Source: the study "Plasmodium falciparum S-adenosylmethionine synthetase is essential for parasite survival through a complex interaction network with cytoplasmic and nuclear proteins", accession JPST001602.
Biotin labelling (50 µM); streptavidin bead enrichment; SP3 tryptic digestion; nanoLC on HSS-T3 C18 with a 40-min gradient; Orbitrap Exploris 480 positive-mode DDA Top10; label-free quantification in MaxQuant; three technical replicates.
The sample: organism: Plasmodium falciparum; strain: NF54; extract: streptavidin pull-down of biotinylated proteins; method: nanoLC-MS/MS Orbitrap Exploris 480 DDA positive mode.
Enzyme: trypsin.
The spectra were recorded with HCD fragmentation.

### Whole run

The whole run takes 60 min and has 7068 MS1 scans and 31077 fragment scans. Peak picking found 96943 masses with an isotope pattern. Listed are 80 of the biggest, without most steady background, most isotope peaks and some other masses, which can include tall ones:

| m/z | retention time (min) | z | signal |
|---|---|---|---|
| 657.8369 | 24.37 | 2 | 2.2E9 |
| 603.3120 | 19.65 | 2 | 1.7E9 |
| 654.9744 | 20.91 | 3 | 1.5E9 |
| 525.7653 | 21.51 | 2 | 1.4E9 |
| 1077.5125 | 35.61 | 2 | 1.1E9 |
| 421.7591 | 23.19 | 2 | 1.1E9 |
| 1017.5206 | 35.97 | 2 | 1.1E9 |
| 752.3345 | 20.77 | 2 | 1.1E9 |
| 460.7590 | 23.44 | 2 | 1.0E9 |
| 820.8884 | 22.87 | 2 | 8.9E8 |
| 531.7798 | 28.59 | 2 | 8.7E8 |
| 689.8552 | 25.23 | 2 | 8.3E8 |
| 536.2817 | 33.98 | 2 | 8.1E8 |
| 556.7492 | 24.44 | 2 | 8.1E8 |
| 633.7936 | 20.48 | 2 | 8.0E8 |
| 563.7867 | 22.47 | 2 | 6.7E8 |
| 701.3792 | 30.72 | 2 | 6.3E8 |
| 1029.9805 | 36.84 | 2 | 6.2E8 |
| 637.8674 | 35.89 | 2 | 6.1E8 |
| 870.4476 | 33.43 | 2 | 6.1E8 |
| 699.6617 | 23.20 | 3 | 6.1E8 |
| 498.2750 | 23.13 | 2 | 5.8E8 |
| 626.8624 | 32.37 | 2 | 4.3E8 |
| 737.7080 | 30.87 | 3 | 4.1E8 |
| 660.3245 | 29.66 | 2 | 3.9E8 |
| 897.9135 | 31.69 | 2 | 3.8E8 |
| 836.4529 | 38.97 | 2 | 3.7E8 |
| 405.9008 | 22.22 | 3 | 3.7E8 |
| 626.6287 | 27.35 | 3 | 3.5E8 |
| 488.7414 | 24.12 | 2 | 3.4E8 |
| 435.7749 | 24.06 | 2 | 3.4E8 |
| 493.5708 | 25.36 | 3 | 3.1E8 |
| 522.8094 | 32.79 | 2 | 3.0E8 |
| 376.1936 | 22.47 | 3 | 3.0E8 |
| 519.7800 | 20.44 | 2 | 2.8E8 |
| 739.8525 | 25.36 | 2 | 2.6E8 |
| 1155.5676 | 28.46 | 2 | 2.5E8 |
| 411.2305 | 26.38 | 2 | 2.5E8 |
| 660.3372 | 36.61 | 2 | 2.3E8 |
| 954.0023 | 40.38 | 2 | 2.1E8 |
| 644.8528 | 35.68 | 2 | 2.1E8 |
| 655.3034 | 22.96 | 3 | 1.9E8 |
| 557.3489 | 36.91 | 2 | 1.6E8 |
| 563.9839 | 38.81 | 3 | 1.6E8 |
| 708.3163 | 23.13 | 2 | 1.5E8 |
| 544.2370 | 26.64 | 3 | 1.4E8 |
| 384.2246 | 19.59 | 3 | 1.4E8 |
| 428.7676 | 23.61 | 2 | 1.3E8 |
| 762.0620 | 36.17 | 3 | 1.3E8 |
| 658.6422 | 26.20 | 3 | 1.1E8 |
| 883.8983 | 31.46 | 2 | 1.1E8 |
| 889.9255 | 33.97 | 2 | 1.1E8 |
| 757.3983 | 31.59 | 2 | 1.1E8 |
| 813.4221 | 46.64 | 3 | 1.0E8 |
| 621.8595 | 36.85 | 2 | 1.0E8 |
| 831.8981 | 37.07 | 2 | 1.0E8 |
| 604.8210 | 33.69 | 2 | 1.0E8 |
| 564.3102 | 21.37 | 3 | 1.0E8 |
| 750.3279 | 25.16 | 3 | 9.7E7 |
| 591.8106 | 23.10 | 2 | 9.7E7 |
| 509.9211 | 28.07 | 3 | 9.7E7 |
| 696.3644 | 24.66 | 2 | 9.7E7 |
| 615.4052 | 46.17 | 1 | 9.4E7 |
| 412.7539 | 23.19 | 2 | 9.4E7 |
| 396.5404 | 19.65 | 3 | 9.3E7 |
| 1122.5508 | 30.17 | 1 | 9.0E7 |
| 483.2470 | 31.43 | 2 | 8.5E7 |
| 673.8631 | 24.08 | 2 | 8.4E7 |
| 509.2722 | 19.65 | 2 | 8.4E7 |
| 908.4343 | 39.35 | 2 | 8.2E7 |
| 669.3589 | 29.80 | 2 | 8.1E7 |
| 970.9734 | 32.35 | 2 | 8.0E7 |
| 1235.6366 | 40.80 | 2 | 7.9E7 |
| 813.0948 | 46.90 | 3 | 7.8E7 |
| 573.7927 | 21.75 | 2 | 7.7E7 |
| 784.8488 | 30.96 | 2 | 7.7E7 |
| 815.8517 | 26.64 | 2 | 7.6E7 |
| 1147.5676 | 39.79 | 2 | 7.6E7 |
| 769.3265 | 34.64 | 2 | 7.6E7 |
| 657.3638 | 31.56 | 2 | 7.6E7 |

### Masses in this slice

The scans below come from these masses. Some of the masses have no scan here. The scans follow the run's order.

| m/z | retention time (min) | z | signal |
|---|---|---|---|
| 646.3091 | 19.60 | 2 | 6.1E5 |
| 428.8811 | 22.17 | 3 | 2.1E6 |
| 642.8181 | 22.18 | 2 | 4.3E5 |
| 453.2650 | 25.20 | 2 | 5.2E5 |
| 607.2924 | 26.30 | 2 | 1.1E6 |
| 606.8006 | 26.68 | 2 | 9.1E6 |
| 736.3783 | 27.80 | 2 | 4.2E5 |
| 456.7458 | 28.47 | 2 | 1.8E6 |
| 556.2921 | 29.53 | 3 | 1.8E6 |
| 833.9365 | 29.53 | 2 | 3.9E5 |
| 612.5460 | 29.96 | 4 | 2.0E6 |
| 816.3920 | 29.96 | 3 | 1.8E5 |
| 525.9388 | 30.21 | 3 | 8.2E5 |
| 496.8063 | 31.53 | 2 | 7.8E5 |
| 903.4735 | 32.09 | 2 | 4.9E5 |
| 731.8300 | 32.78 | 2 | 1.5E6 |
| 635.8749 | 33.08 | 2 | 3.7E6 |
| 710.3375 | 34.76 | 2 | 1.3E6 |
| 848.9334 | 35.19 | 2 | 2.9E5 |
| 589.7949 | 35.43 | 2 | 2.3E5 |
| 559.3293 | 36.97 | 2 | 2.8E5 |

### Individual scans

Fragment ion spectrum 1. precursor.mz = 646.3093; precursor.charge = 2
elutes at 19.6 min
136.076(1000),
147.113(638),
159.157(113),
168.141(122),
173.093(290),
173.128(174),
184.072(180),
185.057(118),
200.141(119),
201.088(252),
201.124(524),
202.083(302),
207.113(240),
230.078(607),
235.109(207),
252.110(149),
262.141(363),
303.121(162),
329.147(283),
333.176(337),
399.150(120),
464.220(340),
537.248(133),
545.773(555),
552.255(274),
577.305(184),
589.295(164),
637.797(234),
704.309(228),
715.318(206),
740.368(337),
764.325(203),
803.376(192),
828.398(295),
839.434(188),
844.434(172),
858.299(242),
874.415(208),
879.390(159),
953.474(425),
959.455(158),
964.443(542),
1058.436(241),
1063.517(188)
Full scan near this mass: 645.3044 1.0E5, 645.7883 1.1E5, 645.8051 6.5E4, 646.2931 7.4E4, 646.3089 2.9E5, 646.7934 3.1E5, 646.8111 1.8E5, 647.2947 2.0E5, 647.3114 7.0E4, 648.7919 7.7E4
Fragment ions:
- imm. Y, 136.076
- y1, 147.113
- b2-H2O, 184.072
- b2-NH3, 185.057
- b2, 202.083
- HN internal, 252.110
- y2, 262.141
- y3, 333.176
- y4, 464.220
- y9++, 545.773
- b5, 552.255
- y5, 577.305
- y10++, 589.295
- parent-NH3++, 637.797
- b6, 715.318
- y6, 740.368
- b7, 828.398
- y7, 839.434
- y8, 953.474
- b8, 959.455
Peptide call: NSHNVYIMADK, confident, 99%

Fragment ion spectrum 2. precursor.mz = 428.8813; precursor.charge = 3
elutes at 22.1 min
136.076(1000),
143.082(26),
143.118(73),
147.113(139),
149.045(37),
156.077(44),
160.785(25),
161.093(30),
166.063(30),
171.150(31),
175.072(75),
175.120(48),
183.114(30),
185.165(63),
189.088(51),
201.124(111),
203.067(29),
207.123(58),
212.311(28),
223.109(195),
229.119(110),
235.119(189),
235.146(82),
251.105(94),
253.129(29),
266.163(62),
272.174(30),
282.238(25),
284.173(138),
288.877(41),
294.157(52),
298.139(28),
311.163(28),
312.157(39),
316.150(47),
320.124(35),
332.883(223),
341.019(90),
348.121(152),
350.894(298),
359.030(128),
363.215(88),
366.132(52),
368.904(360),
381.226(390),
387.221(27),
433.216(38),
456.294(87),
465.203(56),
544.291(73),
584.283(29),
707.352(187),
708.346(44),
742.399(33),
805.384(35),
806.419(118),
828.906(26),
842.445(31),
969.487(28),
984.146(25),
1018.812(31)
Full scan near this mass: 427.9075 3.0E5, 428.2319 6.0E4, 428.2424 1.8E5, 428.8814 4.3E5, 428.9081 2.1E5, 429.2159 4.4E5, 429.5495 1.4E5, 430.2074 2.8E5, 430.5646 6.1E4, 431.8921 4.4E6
Fragment ions:
- imm. Y, 136.076
- y1, 147.113
- DS-CO internal, 175.072
- a2, 201.124
- DS internal, 203.067
- PH-CO internal, 207.123
- SY-CO internal, 223.109
- b2, 229.119
- PH internal, 235.119
- SY internal, 251.105
- y2-H2O, 266.163
- y2, 284.173
- b3-H2O, 298.139
- b3, 316.150
- DSY-H2O internal, 348.121
- y3-H2O, 363.215
- DSY internal, 366.132
- y3, 381.226
- DSYV internal, 465.203
- y4, 544.291
- y5, 707.352
- y6, 806.419
- y7, 969.487
Peptide call: IDSYVYYPHK, confident, 99%

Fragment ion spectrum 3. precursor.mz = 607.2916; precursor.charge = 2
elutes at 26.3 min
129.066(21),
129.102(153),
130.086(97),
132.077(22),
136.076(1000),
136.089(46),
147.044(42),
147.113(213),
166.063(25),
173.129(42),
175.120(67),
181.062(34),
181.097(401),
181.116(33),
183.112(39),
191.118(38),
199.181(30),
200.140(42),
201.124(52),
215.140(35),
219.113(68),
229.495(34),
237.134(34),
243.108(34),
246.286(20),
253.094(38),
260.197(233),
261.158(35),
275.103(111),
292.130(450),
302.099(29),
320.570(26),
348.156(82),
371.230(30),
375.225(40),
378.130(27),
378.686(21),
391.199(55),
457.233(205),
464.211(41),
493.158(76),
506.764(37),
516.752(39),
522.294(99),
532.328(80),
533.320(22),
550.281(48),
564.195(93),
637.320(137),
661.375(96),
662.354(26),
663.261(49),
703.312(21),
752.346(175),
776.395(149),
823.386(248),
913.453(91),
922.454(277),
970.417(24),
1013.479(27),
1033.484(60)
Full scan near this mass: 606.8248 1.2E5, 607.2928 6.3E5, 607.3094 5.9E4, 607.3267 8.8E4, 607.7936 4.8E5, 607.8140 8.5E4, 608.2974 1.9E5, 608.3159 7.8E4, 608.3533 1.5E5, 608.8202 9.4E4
Fragment ions:
- y1-H2O, 129.102
- y1-NH3, 130.086
- imm. Y, 136.076
- y1, 147.113
- y2, 260.197
- b2-NH3, 275.103
- b2, 292.130
- AN[+0.9840]D internal, 302.099
- y3, 375.225
- N[+0.9840]DF internal, 378.130
- b3, 391.199
- N[+0.9840]DFD internal, 493.158
- y9-H2O++, 516.752
- y4, 522.294
- y5, 637.320
- y6, 752.346
- y7, 823.386
- y8, 922.454
- y9-NH3, 1033.484
Peptide call: YQVAN[+0.9840]DFDIK, confident, 99%

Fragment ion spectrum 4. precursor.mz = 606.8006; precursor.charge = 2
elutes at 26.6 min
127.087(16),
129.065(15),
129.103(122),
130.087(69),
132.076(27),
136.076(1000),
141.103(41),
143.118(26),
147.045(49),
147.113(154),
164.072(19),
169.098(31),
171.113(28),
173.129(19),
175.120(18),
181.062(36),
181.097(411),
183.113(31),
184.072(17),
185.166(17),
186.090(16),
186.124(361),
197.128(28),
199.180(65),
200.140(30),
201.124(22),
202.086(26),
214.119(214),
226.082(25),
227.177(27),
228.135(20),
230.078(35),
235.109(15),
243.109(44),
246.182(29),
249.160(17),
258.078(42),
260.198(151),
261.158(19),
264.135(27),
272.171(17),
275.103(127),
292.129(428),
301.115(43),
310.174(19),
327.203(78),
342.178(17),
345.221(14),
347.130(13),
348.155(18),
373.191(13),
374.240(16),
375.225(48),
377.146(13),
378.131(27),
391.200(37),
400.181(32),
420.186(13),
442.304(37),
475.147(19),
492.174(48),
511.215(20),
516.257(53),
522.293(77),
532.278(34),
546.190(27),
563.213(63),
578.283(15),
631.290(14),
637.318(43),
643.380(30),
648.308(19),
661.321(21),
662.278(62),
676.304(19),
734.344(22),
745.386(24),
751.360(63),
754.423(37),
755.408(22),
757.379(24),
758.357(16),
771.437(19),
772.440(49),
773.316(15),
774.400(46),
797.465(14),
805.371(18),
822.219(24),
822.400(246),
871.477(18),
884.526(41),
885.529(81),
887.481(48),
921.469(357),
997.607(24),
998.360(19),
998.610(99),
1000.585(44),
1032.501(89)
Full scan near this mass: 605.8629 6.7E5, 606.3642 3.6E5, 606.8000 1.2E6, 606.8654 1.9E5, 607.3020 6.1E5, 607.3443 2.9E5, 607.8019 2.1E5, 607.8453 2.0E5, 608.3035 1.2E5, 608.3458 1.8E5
Compared with scan 3, the neutral mass is about 0.98 Da lighter. Shared peaks include scan 3's b2, b3, y1, y2, y3, y4 and y5. Shifted by that mass: scan 3's y6 to 751.360, y7 to 822.400, y8 to 921.469.
Fragment ions:
- y1-H2O, 129.103
- y1-NH3, 130.087
- imm. Y, 136.076
- VA-CO internal, 143.118
- y1, 147.113
- VA internal, 171.113
- QV-CO internal, 200.140
- QV internal, 228.135
- ND internal, 230.078
- y2, 260.198
- a2, 264.135
- b2-NH3, 275.103
- b2, 292.129
- AND internal, 301.115
- b3-H2O, 373.191
- y3, 375.225
- NDF internal, 377.146
- DFD internal, 378.131
- b3, 391.200
- VAND internal, 400.181
- NDFD internal, 492.174
- y9-H2O++, 516.257
- y4, 522.293
- y5, 637.318
- y6-NH3, 734.344
- y6, 751.360
- y7-NH3, 805.371
- y7, 822.400
- y8, 921.469
- y9-NH3, 1032.501
Peptide call: YQVANDFDIK, confident, 99%

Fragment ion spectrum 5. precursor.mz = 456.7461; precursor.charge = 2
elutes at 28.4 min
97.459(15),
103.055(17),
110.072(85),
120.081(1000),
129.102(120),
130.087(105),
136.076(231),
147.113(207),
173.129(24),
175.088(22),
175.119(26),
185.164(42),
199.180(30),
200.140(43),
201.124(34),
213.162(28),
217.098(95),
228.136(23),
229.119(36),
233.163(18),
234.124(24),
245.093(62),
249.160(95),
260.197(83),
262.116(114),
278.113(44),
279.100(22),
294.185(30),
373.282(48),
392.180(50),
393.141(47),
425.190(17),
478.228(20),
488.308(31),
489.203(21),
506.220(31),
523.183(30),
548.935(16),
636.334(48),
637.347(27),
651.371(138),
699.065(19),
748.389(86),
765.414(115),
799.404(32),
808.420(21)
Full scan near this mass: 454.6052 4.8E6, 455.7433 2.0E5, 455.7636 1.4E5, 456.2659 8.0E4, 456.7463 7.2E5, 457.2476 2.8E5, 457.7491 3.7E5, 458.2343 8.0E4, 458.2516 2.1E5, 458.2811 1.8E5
Fragment ions:
- imm. F, 120.081
- y1-H2O, 129.102
- y1-NH3, 130.087
- imm. Y, 136.076
- y1, 147.113
- DI-CO internal, 201.124
- DI internal, 229.119
- a2, 234.124
- b2-NH3, 245.093
- y2, 260.197
- b2, 262.116
- NY internal, 278.113
- YD internal, 279.100
- y3, 373.282
- YDI internal, 392.180
- NYD internal, 393.141
- y4, 488.308
- b4-NH3, 523.183
- y5, 651.371
- y6-NH3, 748.389
- y6, 765.414
Peptide call: FNYDIIK, confident, 99%

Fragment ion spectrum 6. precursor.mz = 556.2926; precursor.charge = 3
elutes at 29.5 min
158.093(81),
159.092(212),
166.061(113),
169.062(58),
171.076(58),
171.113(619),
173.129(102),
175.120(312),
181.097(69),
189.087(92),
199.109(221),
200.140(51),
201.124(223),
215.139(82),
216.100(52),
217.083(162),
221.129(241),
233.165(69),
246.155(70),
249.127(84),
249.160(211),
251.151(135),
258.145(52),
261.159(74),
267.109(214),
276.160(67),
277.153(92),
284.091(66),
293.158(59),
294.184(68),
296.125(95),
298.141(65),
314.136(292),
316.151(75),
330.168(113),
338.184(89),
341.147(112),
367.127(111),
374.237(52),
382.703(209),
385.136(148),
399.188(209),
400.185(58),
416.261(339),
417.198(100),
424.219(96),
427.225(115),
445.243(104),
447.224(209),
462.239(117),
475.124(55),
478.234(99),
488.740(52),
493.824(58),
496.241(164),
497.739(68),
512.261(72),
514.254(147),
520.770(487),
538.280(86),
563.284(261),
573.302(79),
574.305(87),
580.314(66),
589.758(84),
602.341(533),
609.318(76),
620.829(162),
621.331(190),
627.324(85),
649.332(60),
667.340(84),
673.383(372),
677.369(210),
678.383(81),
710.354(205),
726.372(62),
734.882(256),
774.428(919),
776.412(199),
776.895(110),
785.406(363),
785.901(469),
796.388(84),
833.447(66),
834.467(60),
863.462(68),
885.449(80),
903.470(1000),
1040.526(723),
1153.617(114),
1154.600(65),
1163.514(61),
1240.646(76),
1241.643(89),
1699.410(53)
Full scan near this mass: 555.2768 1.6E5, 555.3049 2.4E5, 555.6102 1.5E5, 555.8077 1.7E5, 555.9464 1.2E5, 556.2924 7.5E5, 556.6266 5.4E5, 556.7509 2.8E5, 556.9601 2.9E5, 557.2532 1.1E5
Fragment ions:
- y1-NH3, 158.093
- imm. W, 159.092
- a2, 171.113
- LS-CO internal, 173.129
- y1, 175.120
- b2-H2O, 181.097
- TD-CO internal, 189.087
- b2, 199.109
- LS internal, 201.124
- TD internal, 217.083
- y2, 246.155
- IH internal, 251.151
- HE internal, 267.109
- y5-NH3++, 293.158
- b3-H2O, 296.125
- DLS-H2O internal, 298.141
- b3, 314.136
- DLS internal, 316.151
- TDL internal, 330.168
- SIH internal, 338.184
- b7++, 382.703
- y4, 416.261
- TDLS internal, 417.198
- b4, 427.225
- b8++, 447.224
- b9-H2O++, 488.740
- b5-H2O, 496.241
- b9++, 497.739
- y9-NH3++, 512.261
- b5, 514.254
- y9++, 520.770
- y5, 602.341
- b6-H2O, 609.318
- y11++, 620.829
- y11++ 13C, 621.331
- y6, 673.383
- y12++, 677.369
- y13-NH3++, 726.372
- y13++, 734.882
- y7, 774.428
- y14-H2O++, 776.412
- y14-NH3++, 776.895
- y14++, 785.406
- y8-H2O, 885.449
- y8, 903.470
- y9, 1040.526
- y10, 1153.617
- y11, 1240.646
- y11 13C, 1241.643
Peptide call: PTDLSIHETAWGLAR, confident, 99%

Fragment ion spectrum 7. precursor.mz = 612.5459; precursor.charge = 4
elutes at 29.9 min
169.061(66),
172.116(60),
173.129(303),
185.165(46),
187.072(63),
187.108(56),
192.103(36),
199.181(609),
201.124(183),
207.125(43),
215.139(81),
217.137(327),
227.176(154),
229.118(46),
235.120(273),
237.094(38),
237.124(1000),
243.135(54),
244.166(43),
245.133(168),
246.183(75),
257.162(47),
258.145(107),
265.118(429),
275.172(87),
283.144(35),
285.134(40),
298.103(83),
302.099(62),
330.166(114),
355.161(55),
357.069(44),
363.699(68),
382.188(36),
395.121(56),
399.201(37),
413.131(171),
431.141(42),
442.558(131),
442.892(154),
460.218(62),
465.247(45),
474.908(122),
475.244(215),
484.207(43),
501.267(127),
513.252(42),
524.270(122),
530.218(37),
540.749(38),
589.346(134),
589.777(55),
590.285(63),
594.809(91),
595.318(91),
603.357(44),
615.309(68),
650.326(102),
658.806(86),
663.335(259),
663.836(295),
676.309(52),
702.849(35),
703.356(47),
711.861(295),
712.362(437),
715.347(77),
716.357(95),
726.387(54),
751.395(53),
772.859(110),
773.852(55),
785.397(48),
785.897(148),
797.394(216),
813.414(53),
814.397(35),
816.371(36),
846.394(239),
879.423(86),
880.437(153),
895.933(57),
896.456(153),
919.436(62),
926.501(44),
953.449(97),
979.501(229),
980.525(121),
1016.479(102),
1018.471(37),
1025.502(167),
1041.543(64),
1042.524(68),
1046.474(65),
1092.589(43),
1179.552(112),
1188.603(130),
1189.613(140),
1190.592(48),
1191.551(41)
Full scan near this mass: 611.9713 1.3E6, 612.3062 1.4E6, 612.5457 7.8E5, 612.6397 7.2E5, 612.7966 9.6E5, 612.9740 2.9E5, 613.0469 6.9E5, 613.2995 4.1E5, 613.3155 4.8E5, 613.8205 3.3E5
Fragment ions:
- a2, 199.181
- b2, 227.176
- y2-H2O, 257.162
- y2-NH3, 258.145
- y2, 275.172
- GED internal, 302.099
- PEQ internal, 355.161
- EGED internal, 431.141
- y4, 501.267
- b5-H2O, 524.270
- y5, 615.309
- y10++, 658.806
- y11++, 715.347
- y6, 716.357
- y12++, 772.859
- y13++, 846.394
- y7, 879.423
- y14++, 895.933
- y15++, 953.449
- y8, 1016.479
- b9, 1018.471
- y17++, 1046.474
- y9, 1179.552
Peptide call: IIEGEDVFDLHYHYTNPEQK, confident, 99%
Likely also present: SIEVFGQFNGK [z=2] - b2 201.124, b3 330.166, y4 465.247, y6 650.326, y7 797.394, y9 1025.502

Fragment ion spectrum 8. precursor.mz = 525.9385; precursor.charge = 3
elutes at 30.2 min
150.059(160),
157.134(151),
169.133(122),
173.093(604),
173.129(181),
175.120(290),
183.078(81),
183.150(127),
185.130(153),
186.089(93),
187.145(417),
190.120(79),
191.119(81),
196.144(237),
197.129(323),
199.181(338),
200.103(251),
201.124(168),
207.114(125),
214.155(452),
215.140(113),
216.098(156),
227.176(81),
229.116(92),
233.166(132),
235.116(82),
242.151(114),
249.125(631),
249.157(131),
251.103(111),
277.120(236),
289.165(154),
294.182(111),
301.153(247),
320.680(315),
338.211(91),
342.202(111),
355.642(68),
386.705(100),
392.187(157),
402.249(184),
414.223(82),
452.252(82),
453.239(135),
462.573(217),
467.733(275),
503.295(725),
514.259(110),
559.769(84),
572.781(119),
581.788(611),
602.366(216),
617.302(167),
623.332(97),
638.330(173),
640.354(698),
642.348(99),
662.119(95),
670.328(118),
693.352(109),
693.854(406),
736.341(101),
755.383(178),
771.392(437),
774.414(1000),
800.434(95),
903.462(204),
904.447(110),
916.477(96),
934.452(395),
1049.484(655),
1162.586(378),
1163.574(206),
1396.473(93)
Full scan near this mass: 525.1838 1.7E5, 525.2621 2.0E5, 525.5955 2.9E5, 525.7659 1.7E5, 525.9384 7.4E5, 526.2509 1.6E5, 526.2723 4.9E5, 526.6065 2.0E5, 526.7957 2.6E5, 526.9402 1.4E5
Fragment ions:
- b2, 173.093
- y1, 175.120
- TI-CO internal, 187.145
- TI-H2O internal, 197.129
- IL-CO internal, 199.181
- AQ internal, 200.103
- QI-CO internal, 214.155
- TI internal, 215.140
- IL internal, 227.176
- QI internal, 242.151
- y2, 289.165
- b3, 301.153
- y5++, 320.680
- ILD internal, 342.202
- y3, 402.249
- y7++, 467.733
- y4, 503.295
- y9-H2O++, 572.781
- y9++, 581.788
- y5-NH3, 623.332
- y10++, 638.330
- y5, 640.354
- b6, 642.348
- y11-H2O++, 693.352
- y11-NH3++, 693.854
- y6, 771.392
- y7, 934.452
- y8, 1049.484
- y9, 1162.586
Peptide call: TAQILDYMHTINR, confident, 99%

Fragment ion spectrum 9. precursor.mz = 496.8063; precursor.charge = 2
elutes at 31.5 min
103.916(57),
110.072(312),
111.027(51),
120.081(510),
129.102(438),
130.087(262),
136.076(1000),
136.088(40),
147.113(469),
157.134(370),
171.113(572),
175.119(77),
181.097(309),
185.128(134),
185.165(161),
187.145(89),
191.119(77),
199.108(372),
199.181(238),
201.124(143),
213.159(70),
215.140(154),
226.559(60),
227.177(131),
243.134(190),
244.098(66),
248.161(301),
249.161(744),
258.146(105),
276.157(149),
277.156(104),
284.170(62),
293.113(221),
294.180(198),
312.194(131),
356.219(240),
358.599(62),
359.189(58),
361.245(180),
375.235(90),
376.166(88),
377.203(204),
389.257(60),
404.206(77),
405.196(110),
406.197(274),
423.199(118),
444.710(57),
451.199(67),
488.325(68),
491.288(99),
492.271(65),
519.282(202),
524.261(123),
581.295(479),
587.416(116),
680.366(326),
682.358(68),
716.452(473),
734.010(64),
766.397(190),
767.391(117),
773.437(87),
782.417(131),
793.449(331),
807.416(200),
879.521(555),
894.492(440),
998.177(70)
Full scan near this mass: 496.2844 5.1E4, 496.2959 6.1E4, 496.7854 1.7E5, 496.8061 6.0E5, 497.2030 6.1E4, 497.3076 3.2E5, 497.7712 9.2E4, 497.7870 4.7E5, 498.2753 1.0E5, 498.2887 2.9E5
Fragment ions:
- y1-H2O, 129.102
- y1-NH3, 130.087
- imm. Y, 136.076
- y1, 147.113
- y2, 248.161
- a2, 249.161
- b2, 277.156
- ELL internal, 356.219
- y3, 361.245
- b3, 406.197
- a4, 491.288
- b4, 519.282
- y5, 587.416
- y6, 716.452
- y7, 879.521
Peptide call: IYELLITK, confident, 99%

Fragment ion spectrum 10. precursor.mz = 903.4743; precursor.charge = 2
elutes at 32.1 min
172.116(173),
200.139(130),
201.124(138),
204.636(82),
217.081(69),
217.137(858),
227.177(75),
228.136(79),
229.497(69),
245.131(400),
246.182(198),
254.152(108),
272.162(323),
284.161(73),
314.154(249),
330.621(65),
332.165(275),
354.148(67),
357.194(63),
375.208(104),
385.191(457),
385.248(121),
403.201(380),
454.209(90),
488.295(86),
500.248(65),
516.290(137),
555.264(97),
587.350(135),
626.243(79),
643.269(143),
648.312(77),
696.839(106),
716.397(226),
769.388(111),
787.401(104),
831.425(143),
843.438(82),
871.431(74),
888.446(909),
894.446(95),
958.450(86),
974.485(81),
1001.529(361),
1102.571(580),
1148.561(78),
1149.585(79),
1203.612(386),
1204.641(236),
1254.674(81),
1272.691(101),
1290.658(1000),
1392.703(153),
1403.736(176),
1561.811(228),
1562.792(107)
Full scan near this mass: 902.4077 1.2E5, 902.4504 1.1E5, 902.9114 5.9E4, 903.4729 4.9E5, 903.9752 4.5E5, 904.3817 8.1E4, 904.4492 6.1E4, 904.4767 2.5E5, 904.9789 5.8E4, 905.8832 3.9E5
Fragment ions:
- NI-CO internal, 200.139
- IS internal, 201.124
- a2, 217.137
- NI internal, 228.136
- b2, 245.131
- y2, 246.182
- ISA-H2O internal, 254.152
- ISA internal, 272.162
- b3-H2O, 314.154
- b3, 332.165
- a4, 375.208
- b4-H2O, 385.191
- ISAL internal, 385.248
- b4, 403.201
- a5, 488.295
- b5, 516.290
- y5, 587.350
- y6, 716.397
- b8-H2O, 787.401
- y7, 831.425
- y8-NH3, 871.431
- y8, 888.446
- y9, 1001.529
- y10, 1102.571
- y11, 1203.612
- y12, 1290.658
- y13, 1403.736
- y15, 1561.811
Peptide call: MISALSTTIGDENNIVK, confident, 99%

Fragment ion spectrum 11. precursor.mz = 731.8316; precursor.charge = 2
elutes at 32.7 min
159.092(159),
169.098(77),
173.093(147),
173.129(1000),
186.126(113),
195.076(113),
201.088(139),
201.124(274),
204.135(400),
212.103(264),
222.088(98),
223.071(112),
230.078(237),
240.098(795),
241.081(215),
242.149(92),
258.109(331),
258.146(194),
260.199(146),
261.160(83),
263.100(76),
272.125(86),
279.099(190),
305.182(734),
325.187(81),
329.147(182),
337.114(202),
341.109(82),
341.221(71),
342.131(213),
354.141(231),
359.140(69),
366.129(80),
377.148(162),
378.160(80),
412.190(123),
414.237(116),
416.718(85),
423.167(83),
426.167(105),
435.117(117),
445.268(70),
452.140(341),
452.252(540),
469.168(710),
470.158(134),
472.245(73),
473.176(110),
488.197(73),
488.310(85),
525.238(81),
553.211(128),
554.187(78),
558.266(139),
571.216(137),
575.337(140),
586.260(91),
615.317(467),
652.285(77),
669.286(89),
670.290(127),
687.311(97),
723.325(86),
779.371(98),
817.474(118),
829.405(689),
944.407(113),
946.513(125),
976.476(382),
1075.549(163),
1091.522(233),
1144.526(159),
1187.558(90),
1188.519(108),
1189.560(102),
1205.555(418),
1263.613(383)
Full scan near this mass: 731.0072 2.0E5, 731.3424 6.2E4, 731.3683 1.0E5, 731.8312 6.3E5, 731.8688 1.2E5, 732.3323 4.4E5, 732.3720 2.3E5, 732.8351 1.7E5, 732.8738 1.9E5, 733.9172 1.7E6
Fragment ions:
- y2-H2O, 186.126
- y2, 204.135
- ND internal, 230.078
- b2-H2O, 240.098
- b2-NH3, 241.081
- b2, 258.109
- DY internal, 279.099
- y3, 305.182
- b3-H2O, 354.141
- NDF internal, 377.148
- YFT internal, 412.190
- DYF internal, 426.167
- y4, 452.252
- b4-H2O, 469.168
- b4-NH3, 470.158
- FVDY internal, 525.238
- y5, 615.317
- parent-NH3++, 723.325
- y7, 829.405
- y8, 976.476
- y9, 1091.522
- y10-H2O, 1187.558
- y10-NH3, 1188.519
- y10, 1205.555
Peptide call: EQNDFVDYFTGK, confident, 99%

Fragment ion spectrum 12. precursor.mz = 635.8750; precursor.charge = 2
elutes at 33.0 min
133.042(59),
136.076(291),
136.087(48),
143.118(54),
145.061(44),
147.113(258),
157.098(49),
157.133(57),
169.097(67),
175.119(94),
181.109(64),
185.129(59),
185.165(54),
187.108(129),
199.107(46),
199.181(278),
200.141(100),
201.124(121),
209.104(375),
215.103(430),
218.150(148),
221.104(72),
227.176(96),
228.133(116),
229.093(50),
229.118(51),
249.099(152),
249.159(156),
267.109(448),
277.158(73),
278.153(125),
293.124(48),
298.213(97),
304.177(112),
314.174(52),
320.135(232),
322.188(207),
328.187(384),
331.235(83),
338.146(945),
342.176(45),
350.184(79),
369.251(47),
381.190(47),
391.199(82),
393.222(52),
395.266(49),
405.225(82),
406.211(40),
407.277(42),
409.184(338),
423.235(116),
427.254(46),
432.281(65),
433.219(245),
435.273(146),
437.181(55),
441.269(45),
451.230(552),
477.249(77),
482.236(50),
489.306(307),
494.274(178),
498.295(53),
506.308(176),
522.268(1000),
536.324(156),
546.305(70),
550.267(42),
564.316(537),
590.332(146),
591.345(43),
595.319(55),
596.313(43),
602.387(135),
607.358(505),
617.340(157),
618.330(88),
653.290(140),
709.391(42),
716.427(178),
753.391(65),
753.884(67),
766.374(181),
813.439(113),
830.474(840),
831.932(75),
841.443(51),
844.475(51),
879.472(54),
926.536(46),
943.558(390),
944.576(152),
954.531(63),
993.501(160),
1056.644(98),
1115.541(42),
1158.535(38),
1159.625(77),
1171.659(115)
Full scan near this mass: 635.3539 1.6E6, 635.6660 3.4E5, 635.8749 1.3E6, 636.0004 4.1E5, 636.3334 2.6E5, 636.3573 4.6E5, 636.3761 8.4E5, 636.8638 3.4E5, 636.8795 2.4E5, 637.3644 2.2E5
Fragment ions:
- y1, 147.113
- a2, 187.108
- y2-H2O, 200.141
- y2-NH3, 201.124
- b2, 215.103
- y2, 218.150
- b3, 328.187
- y3, 331.235
- INN internal, 342.176
- y4, 432.281
- b4, 441.269
- y5, 489.306
- y6, 602.387
- y7, 716.427
- y8-NH3, 813.439
- y8, 830.474
- y9-NH3, 926.536
- y9, 943.558
- y10, 1056.644
- y11, 1171.659
Peptide call: VDLINNLGTIAK, confident, 99%

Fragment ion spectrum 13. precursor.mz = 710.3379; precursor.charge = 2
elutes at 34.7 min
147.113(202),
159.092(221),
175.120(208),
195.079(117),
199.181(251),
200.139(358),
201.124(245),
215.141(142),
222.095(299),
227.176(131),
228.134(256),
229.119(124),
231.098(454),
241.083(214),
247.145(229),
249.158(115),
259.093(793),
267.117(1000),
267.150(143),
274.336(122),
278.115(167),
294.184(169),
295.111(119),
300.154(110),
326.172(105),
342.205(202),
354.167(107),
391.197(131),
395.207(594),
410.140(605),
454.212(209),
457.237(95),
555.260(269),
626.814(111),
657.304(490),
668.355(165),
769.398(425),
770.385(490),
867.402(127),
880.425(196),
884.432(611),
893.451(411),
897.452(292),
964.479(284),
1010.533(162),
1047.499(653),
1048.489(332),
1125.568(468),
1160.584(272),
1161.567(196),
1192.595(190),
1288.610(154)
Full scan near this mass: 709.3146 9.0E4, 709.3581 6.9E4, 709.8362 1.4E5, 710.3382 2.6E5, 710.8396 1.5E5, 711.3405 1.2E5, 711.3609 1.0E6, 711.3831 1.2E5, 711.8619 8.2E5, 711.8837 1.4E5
Fragment ions:
- y1, 147.113
- a2, 267.117
- y2, 294.184
- b2, 295.111
- b3, 410.140
- y3, 454.212
- y4, 555.260
- y5, 668.355
- y6, 769.398
- y7-NH3, 880.425
- y7, 897.452
- y8, 1010.533
- y9, 1125.568
- y10, 1288.610
Peptide call: MYDLQTLTC[+57.0215]FK, confident, 99%

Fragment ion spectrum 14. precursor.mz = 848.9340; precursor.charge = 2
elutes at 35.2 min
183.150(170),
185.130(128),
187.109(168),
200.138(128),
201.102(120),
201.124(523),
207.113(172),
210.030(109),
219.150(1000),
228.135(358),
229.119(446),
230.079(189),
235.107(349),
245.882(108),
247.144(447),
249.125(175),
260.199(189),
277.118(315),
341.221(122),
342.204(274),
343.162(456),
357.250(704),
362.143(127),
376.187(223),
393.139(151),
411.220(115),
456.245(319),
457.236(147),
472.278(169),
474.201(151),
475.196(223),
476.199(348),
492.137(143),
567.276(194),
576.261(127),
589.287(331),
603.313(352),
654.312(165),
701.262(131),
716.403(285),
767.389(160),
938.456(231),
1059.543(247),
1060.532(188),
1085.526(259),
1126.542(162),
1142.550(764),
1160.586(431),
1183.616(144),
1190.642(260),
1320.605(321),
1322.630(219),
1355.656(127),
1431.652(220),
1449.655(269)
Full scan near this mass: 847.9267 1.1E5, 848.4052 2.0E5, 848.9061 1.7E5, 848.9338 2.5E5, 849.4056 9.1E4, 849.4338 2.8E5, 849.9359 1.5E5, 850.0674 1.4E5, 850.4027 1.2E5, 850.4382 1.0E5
Fragment ions:
- a2, 201.124
- b2, 229.119
- b3, 342.204
- b4, 456.245
- y4, 567.276
- y5, 654.312
- y6, 767.389
- y8, 938.456
- y9, 1085.526
- y10, 1142.550
- y12, 1355.656
Peptide call: DIINVGFGNLSYEQK, confident, 99%
Likely also present: VFEC[+57.0215]TDDIIMDPIK [z=2] - b2 247.144, y2 260.199, y3 357.250, b3 376.187, y4 472.278, y5 603.313, y6 716.403, y9 1059.543, y10 1160.586, y12 1449.655

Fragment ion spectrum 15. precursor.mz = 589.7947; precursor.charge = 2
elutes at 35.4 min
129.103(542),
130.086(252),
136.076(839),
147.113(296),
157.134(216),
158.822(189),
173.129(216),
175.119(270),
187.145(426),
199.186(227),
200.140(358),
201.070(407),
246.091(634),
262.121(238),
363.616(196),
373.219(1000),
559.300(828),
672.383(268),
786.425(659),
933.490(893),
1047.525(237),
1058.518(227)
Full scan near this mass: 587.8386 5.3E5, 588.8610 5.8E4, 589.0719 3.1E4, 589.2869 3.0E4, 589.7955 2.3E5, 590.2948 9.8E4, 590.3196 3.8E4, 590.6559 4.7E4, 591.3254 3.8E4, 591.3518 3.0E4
Fragment ions:
- y1, 175.119
- b2, 246.091
- NF internal, 262.121
- y3, 373.219
- y4, 559.300
- y5, 672.383
- y6, 786.425
- y7, 933.490
Peptide call: MNFNLWPTR, confident, 99%

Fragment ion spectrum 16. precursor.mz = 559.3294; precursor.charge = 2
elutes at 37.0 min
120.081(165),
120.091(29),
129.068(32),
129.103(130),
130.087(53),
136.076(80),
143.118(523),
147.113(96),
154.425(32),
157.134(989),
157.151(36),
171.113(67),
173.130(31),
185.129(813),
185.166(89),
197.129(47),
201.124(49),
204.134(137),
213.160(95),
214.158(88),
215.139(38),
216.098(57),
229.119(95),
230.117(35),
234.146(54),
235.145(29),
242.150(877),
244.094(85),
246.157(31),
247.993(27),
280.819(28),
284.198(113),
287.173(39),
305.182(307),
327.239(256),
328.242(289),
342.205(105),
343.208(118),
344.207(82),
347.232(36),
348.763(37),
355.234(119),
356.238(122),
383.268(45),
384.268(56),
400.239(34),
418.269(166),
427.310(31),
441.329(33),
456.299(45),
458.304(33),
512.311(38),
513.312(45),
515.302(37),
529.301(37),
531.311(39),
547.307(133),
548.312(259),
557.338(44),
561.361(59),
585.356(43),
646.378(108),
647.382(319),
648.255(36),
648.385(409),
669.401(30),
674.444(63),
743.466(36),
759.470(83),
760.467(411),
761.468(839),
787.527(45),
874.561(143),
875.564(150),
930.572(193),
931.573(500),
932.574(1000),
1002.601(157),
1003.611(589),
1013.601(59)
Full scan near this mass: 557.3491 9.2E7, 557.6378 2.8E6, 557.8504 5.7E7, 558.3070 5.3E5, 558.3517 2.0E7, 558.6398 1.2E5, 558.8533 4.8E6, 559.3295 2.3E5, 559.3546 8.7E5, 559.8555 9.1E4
Fragment ions:
- y1-H2O, 129.103
- y1-NH3, 130.087
- y1, 147.113
- a2, 216.098
- y2, 234.146
- b2, 244.094
- y3, 347.232
- y5, 561.361
- y6, 674.444
- y7, 787.527
- y8, 874.561
- y8 13C, 875.564
- y9, 1003.611
Peptide call: NESILTLLSK, fairly confident, 90%

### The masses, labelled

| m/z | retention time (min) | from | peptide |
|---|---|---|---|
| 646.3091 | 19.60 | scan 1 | NSHNVYIMADK |
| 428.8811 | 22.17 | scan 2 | IDSYVYYPHK |
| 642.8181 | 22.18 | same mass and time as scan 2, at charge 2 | IDSYVYYPHK |
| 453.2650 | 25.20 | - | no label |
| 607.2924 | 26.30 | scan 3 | YQVAN[+0.9840]DFDIK |
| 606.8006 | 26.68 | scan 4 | YQVANDFDIK |
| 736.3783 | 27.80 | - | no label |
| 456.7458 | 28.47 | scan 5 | FNYDIIK |
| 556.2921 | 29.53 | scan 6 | PTDLSIHETAWGLAR |
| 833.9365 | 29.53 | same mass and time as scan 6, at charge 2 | PTDLSIHETAWGLAR |
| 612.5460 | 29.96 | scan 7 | IIEGEDVFDLHYHYTNPEQK |
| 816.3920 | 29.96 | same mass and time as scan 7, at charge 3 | IIEGEDVFDLHYHYTNPEQK |
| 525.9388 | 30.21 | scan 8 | TAQILDYMHTINR |
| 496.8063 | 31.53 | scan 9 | IYELLITK |
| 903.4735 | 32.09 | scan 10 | MISALSTTIGDENNIVK |
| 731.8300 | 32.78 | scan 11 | EQNDFVDYFTGK |
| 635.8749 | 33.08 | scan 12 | VDLINNLGTIAK |
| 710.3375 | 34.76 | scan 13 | MYDLQTLTC[+57.0215]FK |
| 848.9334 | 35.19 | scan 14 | DIINVGFGNLSYEQK |
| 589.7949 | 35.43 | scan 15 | MNFNLWPTR |
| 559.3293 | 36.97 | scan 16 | NESILTLLSK |